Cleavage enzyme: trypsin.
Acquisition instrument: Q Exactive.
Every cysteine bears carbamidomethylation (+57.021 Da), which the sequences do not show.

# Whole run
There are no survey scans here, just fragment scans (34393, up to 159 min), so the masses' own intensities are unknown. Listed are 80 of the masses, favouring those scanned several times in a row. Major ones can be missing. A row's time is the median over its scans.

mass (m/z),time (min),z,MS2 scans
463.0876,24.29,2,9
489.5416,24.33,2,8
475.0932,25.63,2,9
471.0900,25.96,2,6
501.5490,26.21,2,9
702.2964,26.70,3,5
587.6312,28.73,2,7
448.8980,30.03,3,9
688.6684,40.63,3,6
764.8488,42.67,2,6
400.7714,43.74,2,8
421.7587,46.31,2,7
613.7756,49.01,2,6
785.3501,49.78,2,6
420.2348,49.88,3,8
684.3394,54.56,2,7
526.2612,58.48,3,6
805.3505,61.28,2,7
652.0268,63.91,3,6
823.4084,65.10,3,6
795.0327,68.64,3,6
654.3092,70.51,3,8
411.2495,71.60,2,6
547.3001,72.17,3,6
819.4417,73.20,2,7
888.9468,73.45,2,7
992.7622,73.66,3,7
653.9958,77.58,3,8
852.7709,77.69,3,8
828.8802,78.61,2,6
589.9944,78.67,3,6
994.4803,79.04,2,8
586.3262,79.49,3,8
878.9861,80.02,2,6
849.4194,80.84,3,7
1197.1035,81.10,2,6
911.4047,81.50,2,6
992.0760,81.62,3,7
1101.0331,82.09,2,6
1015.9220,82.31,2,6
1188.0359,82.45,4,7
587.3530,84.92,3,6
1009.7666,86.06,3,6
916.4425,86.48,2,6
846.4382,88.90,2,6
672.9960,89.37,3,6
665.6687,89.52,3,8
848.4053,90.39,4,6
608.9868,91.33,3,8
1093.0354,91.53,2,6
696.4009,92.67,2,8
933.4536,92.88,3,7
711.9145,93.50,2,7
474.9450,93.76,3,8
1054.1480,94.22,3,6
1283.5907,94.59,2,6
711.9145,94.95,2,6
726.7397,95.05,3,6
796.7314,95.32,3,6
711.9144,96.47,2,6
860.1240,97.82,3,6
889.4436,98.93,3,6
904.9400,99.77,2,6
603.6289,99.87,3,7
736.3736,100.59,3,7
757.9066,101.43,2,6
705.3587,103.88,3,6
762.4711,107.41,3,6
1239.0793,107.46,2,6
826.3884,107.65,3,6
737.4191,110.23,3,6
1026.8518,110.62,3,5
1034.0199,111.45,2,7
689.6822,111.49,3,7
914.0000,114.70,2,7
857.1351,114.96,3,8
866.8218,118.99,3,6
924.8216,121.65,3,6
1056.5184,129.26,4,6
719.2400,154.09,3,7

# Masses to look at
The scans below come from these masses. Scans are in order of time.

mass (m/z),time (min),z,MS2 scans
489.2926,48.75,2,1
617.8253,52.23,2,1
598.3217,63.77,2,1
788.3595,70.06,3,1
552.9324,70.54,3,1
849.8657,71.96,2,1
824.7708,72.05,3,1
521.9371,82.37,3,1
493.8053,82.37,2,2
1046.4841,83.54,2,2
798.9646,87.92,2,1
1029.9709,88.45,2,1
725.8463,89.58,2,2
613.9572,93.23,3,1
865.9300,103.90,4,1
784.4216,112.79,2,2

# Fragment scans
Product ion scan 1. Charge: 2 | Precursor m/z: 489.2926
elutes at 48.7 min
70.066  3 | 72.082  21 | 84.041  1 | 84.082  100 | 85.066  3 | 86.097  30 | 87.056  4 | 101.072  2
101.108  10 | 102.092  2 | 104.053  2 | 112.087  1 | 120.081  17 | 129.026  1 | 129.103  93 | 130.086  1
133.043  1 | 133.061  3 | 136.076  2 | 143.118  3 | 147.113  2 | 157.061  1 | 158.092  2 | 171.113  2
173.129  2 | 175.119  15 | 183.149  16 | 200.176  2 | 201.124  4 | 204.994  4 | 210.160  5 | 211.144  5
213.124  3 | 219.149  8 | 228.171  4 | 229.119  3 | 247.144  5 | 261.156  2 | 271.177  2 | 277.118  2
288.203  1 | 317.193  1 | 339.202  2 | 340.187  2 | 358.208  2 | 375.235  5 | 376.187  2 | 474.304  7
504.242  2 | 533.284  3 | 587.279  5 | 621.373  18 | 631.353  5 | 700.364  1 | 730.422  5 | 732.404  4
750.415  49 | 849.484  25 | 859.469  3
Proposed peptide: KVEFVSIR
Conf.: confident, 99%
Fragment ions: {"immonium V": 72.082, "immonium K-NH3": 84.082, "immonium L/I": 86.097, "a1": 101.108, "immonium R-NH3": 112.087, "immonium F": 120.081, "y1-NH3": 158.092, "internal SI-CO": 173.129, "y1": 175.119, "a2": 200.176, "internal SI": 201.124, "b2-H2O": 210.160, "b2-NH3": 211.144, "internal FV-CO": 219.149, "b2": 228.171, "internal VE": 229.119, "internal FV": 247.144, "y2-NH3": 271.177, "internal EF": 277.118, "y2": 288.203, "b3-H2O": 339.202, "b3-NH3": 340.187, "y3-NH3": 358.208, "y3": 375.235, "internal VEF": 376.187, "y4": 474.304, "y5": 621.373, "y6-H2O": 732.404, "y6": 750.415, "y7": 849.484}

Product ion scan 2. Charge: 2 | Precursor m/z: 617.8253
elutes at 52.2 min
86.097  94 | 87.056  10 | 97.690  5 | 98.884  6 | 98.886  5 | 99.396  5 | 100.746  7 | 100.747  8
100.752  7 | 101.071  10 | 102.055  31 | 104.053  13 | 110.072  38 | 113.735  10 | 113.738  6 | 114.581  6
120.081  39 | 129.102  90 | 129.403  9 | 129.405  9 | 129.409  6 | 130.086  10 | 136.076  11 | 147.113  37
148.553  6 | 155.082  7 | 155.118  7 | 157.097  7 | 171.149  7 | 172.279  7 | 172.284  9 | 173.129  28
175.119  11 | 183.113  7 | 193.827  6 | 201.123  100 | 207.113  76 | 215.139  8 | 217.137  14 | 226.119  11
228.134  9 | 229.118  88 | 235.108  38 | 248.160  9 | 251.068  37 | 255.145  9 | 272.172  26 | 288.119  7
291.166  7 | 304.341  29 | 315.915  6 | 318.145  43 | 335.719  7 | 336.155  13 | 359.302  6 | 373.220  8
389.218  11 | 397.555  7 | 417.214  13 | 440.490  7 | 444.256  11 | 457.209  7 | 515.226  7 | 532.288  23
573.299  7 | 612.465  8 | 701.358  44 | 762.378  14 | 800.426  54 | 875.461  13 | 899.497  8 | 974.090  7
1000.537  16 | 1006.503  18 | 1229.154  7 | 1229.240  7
Proposed peptide: SFTVVQEATPR
Conf.: confident, 99%
Fragment ions: {"immonium Q": 101.071, "immonium E": 102.055, "immonium F": 120.081, "y1": 175.119, "a2": 207.113, "b2": 235.108, "y2-NH3": 255.145, "y2": 272.172, "b3-H2O": 318.145, "b3": 336.155, "y3": 373.220, "b4-H2O": 417.214, "y4": 444.256, "y5": 573.299, "y6": 701.358, "y7": 800.426, "y8": 899.497, "y9": 1000.537}

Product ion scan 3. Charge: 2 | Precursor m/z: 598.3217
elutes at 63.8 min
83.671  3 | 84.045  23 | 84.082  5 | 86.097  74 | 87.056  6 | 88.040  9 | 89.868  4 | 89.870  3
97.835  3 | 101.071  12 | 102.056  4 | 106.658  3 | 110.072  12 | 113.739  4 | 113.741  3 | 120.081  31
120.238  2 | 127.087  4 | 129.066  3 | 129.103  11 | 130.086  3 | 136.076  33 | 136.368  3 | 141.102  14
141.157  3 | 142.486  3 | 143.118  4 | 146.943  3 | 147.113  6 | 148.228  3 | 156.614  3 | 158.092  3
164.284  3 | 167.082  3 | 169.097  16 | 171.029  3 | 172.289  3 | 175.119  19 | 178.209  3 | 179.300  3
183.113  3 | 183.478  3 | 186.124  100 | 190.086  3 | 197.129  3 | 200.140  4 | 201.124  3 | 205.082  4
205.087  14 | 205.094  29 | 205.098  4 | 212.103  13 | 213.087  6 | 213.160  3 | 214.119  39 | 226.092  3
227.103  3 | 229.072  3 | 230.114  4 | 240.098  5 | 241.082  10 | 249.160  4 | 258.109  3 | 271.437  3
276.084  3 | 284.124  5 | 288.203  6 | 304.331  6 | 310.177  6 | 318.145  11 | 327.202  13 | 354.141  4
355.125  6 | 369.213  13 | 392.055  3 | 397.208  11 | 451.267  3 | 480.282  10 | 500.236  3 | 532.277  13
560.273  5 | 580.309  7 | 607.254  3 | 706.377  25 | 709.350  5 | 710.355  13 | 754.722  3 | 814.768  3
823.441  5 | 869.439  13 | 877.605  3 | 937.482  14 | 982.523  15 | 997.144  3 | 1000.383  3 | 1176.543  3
Proposed peptide: NVLYPEGLYK
Conf.: confident, 99%
Fragment ions: {"immonium E-H2O": 84.045, "immonium K-NH3": 84.082, "immonium L/I": 86.097, "a1": 87.056, "immonium E": 102.056, "y1-H2O": 129.103, "y1-NH3": 130.086, "immonium Y": 136.076, "y1": 147.113, "a2": 186.124, "b2": 214.119, "internal PEG": 284.124, "y2": 310.177, "b3": 327.202, "internal PEGL": 397.208, "y4": 480.282, "internal PEGLY": 560.273, "y6": 706.377, "y7": 869.439, "y8": 982.523}

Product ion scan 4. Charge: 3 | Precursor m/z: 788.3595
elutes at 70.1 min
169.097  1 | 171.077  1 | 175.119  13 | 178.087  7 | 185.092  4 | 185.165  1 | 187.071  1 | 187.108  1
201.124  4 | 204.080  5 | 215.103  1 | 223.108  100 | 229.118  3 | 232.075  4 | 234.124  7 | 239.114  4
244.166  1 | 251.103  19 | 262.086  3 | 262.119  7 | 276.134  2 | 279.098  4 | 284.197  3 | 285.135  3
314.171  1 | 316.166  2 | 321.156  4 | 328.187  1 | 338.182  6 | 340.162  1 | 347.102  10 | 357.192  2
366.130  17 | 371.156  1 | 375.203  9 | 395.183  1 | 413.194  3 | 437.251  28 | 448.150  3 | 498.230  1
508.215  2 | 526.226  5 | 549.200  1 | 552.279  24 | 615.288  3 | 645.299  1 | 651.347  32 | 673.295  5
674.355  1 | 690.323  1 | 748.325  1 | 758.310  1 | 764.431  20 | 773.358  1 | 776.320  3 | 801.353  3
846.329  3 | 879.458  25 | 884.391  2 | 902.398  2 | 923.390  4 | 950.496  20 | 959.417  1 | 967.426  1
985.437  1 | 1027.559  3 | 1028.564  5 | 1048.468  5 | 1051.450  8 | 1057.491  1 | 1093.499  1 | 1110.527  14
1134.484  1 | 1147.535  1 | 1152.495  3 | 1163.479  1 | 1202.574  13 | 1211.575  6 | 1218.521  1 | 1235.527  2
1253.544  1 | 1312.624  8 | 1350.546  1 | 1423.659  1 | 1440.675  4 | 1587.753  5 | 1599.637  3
Proposed peptide: SYDATTHFQTTCADIVDVYR
Conf.: confident, 99%
Fragment ions: {"y1": 175.119, "internal DA": 187.071, "internal VD-CO": 187.108, "internal DI-CO": 201.124, "internal CA-CO": 204.080, "internal VD": 215.103, "a2": 223.108, "internal DI": 229.118, "internal CA": 232.075, "internal TH": 239.114, "b2": 251.103, "internal TC": 262.086, "internal FQ": 276.134, "internal YD": 279.098, "internal HF": 285.135, "internal VDV": 314.171, "y2-NH3": 321.156, "internal DIV": 328.187, "y2": 338.182, "internal TTH": 340.162, "internal CAD": 347.102, "b3": 366.130, "internal HFQ": 413.194, "y3": 437.251, "internal TCAD": 448.150, "b9++": 526.226, "y4": 552.279, "y5": 651.347, "a7": 748.325, "b7-H2O": 758.310, "y6": 764.431, "b7": 776.320, "y7": 879.458, "b8": 923.390, "y8": 950.496, "y18-NH3++": 1048.468, "b9": 1051.450, "y9-NH3": 1093.499, "y9": 1110.527, "b10-H2O": 1134.484, "b10": 1152.495, "y10": 1211.575, "b11-H2O": 1235.527, "b11": 1253.544, "y11": 1312.624, "y12-NH3": 1423.659, "y12": 1440.675, "y13": 1587.753, "b14": 1599.637}

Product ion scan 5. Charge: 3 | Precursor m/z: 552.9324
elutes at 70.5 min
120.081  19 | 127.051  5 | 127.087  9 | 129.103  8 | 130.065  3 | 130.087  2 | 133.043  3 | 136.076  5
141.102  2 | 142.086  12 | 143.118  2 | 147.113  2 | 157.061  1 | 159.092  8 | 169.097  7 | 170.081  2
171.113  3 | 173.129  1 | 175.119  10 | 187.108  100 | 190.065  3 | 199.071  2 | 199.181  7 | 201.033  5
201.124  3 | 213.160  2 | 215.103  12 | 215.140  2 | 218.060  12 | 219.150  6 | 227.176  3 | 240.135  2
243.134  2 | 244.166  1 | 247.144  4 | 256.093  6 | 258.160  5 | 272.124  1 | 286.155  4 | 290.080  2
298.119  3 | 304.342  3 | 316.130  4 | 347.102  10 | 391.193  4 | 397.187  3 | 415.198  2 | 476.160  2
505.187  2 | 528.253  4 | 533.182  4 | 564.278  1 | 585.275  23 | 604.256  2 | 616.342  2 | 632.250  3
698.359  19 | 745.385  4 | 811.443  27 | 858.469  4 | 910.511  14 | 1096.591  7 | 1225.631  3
Proposed peptide: DVGCEWVILGHSER
Conf.: confident, 99%
Fragment ions: {"immonium C(cam)": 133.043, "internal LG-CO": 143.118, "immonium W": 159.092, "internal LG": 171.113, "y1": 175.119, "a2": 187.108, "internal GC-CO": 190.065, "internal IL-CO": 199.181, "internal VI": 213.160, "b2": 215.103, "internal GC": 218.060, "internal IL": 227.176, "internal WV-CO": 258.160, "b3": 272.124, "internal WV": 286.155, "internal CE": 290.080, "internal EW-H2O": 298.119, "internal EW": 316.130, "internal GCE": 347.102, "y3": 391.193, "internal EWV-H2O": 397.187, "internal EWV": 415.198, "internal CEW": 476.160, "y4": 528.253, "internal GCEW": 533.182, "y5": 585.275, "y6": 698.359, "y7": 811.443, "y8": 910.511, "y9": 1096.591, "y10": 1225.631}

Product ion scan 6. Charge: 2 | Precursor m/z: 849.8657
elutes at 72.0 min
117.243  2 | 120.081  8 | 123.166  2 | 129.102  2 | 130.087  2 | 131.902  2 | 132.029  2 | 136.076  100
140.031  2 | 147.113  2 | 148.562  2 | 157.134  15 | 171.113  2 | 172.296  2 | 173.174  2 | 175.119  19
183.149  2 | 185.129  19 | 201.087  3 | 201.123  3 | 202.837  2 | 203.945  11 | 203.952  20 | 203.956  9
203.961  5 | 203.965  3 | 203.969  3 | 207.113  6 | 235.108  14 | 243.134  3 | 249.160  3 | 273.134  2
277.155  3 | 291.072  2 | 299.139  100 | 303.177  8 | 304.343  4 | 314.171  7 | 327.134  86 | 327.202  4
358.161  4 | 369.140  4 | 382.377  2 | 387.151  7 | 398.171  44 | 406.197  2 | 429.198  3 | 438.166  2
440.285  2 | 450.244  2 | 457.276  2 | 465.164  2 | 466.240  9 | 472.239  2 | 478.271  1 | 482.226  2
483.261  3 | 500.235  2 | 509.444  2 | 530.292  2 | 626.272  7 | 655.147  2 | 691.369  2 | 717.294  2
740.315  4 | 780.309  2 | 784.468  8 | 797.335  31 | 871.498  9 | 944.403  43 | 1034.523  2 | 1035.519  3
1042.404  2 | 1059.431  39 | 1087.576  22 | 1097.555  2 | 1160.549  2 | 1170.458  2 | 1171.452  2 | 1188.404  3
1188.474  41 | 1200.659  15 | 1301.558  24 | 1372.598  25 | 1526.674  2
Proposed peptide: YYALEDFGNCYGAR
Conf.: confident, 99%
Fragment ions: {"immonium F": 120.081, "immonium Y": 136.076, "internal AL-CO": 157.134, "y1": 175.119, "internal AL": 185.129, "internal YA-CO": 207.113, "internal YA": 235.108, "internal LE": 243.134, "a2": 299.139, "y3": 303.177, "internal ALE": 314.171, "b2": 327.134, "internal LED": 358.161, "b3": 398.171, "internal ALED": 429.198, "y4": 466.240, "y5": 626.272, "y6": 740.315, "y7-NH3": 780.309, "y7": 797.335, "y8": 944.403, "y9-NH3": 1042.404, "y9": 1059.431, "y10-H2O": 1170.458, "y10-NH3": 1171.452, "y10": 1188.474, "y11": 1301.558, "y12": 1372.598}
Apparently also in the isolation window: EAADIISESPSALQLR, 2+, precursor 850.45. Ions: b2 201.087, b4 387.151, b5 500.235, y7 784.468, y8 871.498, y10 1087.576, y11 1200.659

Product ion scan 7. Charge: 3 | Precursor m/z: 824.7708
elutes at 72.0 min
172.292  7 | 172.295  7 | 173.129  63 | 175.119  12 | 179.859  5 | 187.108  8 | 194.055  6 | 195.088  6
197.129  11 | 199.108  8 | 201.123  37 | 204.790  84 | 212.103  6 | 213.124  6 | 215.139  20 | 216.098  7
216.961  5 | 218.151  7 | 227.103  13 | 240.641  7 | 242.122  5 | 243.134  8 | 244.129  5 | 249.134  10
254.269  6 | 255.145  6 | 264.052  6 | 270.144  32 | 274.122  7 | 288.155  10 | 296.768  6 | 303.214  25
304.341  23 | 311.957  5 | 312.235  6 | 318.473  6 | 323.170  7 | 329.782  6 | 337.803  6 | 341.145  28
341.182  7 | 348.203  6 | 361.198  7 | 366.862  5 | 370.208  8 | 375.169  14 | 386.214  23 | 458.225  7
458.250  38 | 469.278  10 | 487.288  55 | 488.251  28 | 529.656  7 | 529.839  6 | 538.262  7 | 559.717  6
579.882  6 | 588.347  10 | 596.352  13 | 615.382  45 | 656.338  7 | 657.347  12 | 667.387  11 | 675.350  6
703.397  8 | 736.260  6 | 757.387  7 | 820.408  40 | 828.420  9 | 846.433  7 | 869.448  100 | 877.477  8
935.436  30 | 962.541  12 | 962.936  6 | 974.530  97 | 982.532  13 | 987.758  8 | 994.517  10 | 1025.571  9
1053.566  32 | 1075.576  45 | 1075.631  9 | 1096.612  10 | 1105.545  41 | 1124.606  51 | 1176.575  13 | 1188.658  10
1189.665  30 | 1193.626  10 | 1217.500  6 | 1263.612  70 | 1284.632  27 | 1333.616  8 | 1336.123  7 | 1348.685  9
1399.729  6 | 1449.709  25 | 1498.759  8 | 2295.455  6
Proposed peptide: RAGTPIASDIAACITPFDKPATAK
Conf.: confident, 99%
Fragment ions: {"y4-NH3++": 187.108, "y2-NH3": 201.123, "y2": 218.151, "internal ATA": 244.129, "internal PAT": 270.144, "internal DKP": 341.182, "internal CIT": 375.169, "b4": 386.214, "y5-H2O": 469.278, "y5": 487.288, "internal PFDK": 488.251, "b6": 596.352, "y6": 615.382, "internal PFDKPA": 656.338, "b7": 667.387, "b9": 869.448, "y8": 877.477, "y9": 974.530, "b10": 982.532, "a11": 1025.571, "b11": 1053.566, "y10": 1075.576, "a12": 1096.612, "b12": 1124.606, "y11": 1188.658, "b13": 1284.632, "y12": 1348.685, "b15": 1498.759}

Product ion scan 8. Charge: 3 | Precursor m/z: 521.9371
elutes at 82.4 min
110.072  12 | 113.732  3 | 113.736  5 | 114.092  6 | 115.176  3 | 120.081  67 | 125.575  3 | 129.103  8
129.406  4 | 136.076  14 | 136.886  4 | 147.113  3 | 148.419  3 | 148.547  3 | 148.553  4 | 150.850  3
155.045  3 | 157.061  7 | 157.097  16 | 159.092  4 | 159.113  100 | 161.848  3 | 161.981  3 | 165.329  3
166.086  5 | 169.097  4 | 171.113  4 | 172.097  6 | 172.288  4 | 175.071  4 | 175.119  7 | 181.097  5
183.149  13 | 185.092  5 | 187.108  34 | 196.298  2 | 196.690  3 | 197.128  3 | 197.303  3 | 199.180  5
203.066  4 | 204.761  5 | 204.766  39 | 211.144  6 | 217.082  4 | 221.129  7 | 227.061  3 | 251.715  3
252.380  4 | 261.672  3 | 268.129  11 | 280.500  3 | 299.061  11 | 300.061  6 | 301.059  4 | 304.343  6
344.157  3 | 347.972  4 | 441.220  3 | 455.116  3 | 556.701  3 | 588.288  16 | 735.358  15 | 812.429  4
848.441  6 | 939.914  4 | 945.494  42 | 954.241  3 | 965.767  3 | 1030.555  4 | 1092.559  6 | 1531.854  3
Proposed peptide: SVSPTFPLFFHER
Conf.: confident, 99%
Fragment ions: {"immonium H": 110.072, "immonium F": 120.081, "internal SP-CO": 157.097, "a2": 159.113, "b2-H2O": 169.097, "y1": 175.119, "internal PL-CO": 183.149, "internal SP": 185.092, "b2": 187.108, "internal PL": 211.144, "y3": 441.220, "y4": 588.288, "y5": 735.358, "y6": 848.441, "y7": 945.494, "y8": 1092.559}

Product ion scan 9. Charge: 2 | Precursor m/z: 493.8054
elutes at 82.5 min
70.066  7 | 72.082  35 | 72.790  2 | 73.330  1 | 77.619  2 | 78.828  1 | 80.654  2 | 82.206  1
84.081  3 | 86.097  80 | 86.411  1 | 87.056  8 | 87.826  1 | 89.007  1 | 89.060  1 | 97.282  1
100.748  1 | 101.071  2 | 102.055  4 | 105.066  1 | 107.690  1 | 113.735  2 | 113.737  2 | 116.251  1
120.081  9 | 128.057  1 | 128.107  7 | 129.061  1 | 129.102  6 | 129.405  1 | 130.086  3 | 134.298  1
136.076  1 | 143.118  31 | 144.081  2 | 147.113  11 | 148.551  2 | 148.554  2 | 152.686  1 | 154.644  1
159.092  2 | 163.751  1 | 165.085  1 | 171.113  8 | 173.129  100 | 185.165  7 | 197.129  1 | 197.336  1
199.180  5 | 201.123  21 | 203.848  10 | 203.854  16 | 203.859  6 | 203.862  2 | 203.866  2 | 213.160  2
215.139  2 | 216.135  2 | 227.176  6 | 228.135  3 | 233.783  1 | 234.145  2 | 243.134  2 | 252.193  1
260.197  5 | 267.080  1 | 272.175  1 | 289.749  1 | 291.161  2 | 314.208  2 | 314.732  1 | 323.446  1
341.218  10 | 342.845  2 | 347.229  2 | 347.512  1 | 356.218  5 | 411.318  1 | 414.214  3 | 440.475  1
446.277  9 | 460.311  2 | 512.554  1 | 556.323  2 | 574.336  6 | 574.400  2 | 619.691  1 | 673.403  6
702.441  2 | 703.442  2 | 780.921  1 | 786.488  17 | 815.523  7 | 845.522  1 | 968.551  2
Proposed peptide: SILVQWLK
Conf.: probable, 90%
Fragment ions: {"immonium V": 72.082, "immonium K-NH3": 84.081, "immonium L/I": 86.097, "immonium Q": 101.071, "y1-H2O": 129.102, "y1-NH3": 130.086, "y1": 147.113, "immonium W": 159.092, "a2": 173.129, "internal LV-CO": 185.165, "internal IL-CO": 199.180, "b2": 201.123, "internal LV": 213.160, "internal IL": 227.176, "internal VQ": 228.135, "y2": 260.197, "b3": 314.208, "internal LVQ": 341.218, "internal VQW": 414.214, "y3": 446.277, "y4-H2O": 556.323, "y4": 574.336, "y5": 673.403, "y6": 786.488}

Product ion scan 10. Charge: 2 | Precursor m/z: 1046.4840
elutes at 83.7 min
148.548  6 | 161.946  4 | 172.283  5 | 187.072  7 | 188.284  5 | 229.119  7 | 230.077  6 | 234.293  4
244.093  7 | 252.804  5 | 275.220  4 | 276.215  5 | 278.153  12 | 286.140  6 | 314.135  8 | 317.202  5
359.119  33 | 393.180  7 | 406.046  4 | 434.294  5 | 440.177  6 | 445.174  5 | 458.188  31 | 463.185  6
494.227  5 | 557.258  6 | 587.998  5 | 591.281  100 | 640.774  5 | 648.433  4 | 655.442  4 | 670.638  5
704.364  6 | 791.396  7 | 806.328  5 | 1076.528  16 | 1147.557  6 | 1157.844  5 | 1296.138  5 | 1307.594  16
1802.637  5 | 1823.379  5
Proposed peptide: DGGEVVDLCAGDLSIPTDMK
Conf.: confident, 99%
Fragment ions: {"internal GE": 187.072, "internal EV": 229.119, "b3": 230.077, "internal GGE": 244.093, "y2": 278.153, "internal GEV": 286.140, "internal PTD": 314.135, "b4": 359.119, "y3": 393.180, "b5-H2O": 440.177, "internal PTDM": 445.174, "b5": 458.188, "y4": 494.227, "b6": 557.258, "y5": 591.281, "y6": 704.364, "y7": 791.396, "y10": 1076.528, "y11": 1147.557, "y12": 1307.594}

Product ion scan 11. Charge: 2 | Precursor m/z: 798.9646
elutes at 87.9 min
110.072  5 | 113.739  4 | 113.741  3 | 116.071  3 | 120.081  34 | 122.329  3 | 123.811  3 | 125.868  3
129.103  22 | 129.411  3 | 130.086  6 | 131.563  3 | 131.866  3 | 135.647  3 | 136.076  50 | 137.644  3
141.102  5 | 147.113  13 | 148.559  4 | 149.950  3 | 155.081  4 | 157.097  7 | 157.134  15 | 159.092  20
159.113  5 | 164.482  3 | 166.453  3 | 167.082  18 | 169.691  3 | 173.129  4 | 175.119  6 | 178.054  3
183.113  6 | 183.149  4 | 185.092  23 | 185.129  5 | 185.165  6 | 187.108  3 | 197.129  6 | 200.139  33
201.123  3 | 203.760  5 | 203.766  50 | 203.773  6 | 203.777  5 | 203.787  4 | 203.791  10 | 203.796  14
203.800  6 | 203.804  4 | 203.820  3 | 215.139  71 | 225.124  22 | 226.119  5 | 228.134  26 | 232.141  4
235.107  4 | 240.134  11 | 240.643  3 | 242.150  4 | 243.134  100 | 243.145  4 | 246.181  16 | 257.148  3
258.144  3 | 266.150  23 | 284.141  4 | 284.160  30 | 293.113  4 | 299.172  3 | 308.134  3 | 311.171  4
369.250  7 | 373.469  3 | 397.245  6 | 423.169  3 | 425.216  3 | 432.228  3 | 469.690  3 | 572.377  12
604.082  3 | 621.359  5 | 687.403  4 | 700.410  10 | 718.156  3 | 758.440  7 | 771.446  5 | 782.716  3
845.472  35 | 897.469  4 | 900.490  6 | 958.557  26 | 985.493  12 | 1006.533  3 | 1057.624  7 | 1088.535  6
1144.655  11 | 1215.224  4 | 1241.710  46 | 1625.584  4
Proposed peptide: ELIPSVLSADNLVVK
Conf.: confident, 99%
Fragment ions: {"y1-H2O": 129.103, "y1-NH3": 130.086, "y1": 147.113, "a2": 215.139, "b2-H2O": 225.124, "b2": 243.134, "y2": 246.181, "internal PSV-H2O": 266.150, "internal PSV": 284.160, "internal IPSV": 397.245, "y5": 572.377, "y12++": 621.359, "y6": 687.403, "y7": 758.440, "y8": 845.472, "y9": 958.557, "y10": 1057.624, "y11": 1144.655, "y12": 1241.710}

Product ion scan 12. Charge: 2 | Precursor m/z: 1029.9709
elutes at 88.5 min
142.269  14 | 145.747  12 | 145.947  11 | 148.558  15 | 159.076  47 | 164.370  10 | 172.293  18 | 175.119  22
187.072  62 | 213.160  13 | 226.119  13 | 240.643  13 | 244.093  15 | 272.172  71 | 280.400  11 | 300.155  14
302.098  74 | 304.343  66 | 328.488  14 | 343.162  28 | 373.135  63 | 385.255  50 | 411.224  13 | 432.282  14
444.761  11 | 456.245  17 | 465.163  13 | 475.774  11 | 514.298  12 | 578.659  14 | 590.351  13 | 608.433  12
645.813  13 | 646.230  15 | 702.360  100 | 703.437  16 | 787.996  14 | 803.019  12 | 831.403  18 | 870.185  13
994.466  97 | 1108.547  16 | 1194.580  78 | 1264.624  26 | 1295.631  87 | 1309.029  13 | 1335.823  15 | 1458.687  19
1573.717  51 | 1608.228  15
Proposed peptide: GEDALDYTSLYEGMELPR
Conf.: confident, 99%
Fragment ions: {"a2": 159.076, "y1": 175.119, "b2": 187.072, "y2": 272.172, "internal DAL": 300.155, "b3": 302.098, "b4": 373.135, "y3": 385.255, "y4": 514.298, "y6": 702.360, "y7": 831.403, "y8": 994.466, "y10": 1194.580, "y11": 1295.631, "y12": 1458.687, "y13": 1573.717}

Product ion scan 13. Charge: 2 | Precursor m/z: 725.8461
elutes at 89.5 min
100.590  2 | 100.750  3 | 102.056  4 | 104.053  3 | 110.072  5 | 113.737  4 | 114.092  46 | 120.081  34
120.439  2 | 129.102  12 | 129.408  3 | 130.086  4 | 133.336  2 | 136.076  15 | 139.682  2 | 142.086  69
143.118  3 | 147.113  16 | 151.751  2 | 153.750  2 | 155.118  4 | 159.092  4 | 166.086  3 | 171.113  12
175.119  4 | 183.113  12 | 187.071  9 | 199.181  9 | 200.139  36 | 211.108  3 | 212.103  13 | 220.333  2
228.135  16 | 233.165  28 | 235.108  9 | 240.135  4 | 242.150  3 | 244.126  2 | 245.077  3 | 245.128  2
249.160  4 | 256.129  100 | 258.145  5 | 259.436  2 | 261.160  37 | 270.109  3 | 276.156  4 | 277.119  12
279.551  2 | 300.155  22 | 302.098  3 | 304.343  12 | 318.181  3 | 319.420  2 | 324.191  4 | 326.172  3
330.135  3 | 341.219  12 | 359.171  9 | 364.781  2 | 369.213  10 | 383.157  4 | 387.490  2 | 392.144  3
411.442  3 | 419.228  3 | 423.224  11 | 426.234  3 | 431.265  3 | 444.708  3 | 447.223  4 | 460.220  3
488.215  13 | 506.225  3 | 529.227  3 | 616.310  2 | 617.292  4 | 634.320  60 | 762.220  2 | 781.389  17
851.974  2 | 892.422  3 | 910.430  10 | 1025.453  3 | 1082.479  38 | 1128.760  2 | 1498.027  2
Proposed peptide: (ac)-VNLGDEFPNFEK
Conf.: confident, 99%
Fragment ions: {"immonium E": 102.056, "a1": 114.092, "immonium F": 120.081, "y1-H2O": 129.102, "y1-NH3": 130.086, "b1": 142.086, "internal LG-CO": 143.118, "y1": 147.113, "internal LG": 171.113, "internal PN": 212.103, "a2": 228.135, "internal DE": 245.077, "internal FP": 245.128, "b2": 256.129, "y2-H2O": 258.145, "y2": 276.156, "internal EF": 277.119, "internal GDE": 302.098, "a3": 341.219, "internal FPN": 359.171, "b3": 369.213, "internal DEF": 392.144, "y3": 423.224, "b4": 426.234, "internal EFPN": 488.215, "y5-H2O": 616.310, "y5-NH3": 617.292, "y5": 634.320, "y6": 781.389, "y7-H2O": 892.422, "y7": 910.430, "y8": 1025.453, "y9": 1082.479}

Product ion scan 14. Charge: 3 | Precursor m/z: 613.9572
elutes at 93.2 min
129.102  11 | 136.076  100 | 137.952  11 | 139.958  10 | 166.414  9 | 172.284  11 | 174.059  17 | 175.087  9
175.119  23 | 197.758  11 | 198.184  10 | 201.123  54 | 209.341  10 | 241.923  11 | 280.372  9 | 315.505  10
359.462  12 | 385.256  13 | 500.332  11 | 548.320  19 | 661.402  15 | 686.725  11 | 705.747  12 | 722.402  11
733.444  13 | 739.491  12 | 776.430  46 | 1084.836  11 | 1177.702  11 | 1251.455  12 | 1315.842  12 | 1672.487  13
Proposed peptide: (ac)-MQNEAGEYVDLYIPR
Conf.: probable, 90%
Fragment ions: {"immonium Y": 136.076, "b1": 174.059, "y1": 175.119, "y3": 385.256, "y4": 548.320, "y5": 661.402, "y6": 776.430}

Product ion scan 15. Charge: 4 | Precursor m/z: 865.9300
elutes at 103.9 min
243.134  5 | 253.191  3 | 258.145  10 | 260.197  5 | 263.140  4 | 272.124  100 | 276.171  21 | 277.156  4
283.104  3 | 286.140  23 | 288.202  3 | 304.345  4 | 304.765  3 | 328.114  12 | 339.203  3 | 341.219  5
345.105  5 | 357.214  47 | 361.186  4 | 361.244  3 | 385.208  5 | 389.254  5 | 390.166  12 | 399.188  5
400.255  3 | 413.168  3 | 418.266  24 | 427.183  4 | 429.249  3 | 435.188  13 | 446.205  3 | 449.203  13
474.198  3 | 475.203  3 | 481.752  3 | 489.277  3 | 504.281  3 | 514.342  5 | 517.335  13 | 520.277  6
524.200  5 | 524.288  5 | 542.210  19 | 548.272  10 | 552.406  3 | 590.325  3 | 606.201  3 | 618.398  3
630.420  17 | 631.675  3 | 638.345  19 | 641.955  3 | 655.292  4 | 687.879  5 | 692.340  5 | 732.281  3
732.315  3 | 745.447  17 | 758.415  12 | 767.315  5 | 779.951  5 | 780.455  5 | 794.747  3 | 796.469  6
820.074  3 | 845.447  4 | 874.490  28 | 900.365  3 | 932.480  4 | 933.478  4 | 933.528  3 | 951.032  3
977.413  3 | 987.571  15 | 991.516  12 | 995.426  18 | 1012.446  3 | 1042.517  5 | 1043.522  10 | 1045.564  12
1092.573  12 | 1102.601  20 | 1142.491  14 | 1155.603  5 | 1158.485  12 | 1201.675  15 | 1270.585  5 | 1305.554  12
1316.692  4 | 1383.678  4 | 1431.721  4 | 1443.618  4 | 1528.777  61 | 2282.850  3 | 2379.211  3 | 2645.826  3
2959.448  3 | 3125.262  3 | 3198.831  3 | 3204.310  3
Proposed peptide: VGDIYPVGHTCDLDFKIPDDVDIEDLVGTLK isolated at M+2
Conf.: confident, 99%
Fragment ions: {"internal VGT": 258.145, "y2": 260.197, "b3": 272.124, "internal GDI": 286.140, "internal PDD": 328.114, "a4": 357.214, "y3": 361.244, "b4": 385.208, "internal FKI": 389.254, "y4-H2O": 400.255, "y4": 418.266, "internal PDDV": 427.183, "internal GDIY": 449.203, "internal LDFK": 504.281, "y5": 517.335, "a5": 520.277, "internal PDDVD": 542.210, "b5": 548.272, "y6": 630.420, "internal PDDVDI": 655.292, "y7": 745.447, "y8": 874.490, "y9": 987.571, "y10": 1102.601, "y11": 1201.675, "y12": 1316.692, "y13": 1431.721, "y14": 1528.777}

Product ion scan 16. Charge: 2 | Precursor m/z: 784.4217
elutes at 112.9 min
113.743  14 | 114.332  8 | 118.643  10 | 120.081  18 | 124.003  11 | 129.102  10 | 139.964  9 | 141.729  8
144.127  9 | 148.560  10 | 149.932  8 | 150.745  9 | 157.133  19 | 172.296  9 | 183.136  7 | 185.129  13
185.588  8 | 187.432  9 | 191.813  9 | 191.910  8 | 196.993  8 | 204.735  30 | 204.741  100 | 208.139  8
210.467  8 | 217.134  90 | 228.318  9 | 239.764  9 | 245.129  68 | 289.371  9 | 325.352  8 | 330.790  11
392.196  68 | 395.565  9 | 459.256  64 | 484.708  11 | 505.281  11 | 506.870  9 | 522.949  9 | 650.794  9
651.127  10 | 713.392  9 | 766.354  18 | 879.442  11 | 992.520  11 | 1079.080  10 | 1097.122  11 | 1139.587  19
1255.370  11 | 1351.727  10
Proposed peptide: ALPFFLLFCPQSK
Conf.: confident, 99%
Fragment ions: {"immonium F": 120.081, "y1-H2O": 129.102, "a2": 157.133, "b2": 185.129, "y4": 459.256, "y6": 766.354, "y7": 879.442, "y8": 992.520, "y9": 1139.587}

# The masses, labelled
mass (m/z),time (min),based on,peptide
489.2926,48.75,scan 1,KVEFVSIR
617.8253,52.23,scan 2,SFTVVQEATPR
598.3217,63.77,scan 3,NVLYPEGLYK
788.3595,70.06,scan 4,SYDATTHFQTTCADIVDVYR
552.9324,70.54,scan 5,DVGCEWVILGHSER
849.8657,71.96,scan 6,YYALEDFGNCYGAR
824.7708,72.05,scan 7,RAGTPIASDIAACITPFDKPATAK
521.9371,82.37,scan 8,SVSPTFPLFFHER
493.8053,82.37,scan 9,SILVQWLK
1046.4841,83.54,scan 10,DGGEVVDLCAGDLSIPTDMK
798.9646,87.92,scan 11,ELIPSVLSADNLVVK
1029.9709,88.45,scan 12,GEDALDYTSLYEGMELPR
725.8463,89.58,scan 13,(ac)-VNLGDEFPNFEK
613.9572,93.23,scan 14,(ac)-MQNEAGEYVDLYIPR
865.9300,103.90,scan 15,VGDIYPVGHTCDLDFKIPDDVDIEDLVGTLK isolated at M+2
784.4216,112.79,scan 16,ALPFFLLFCPQSK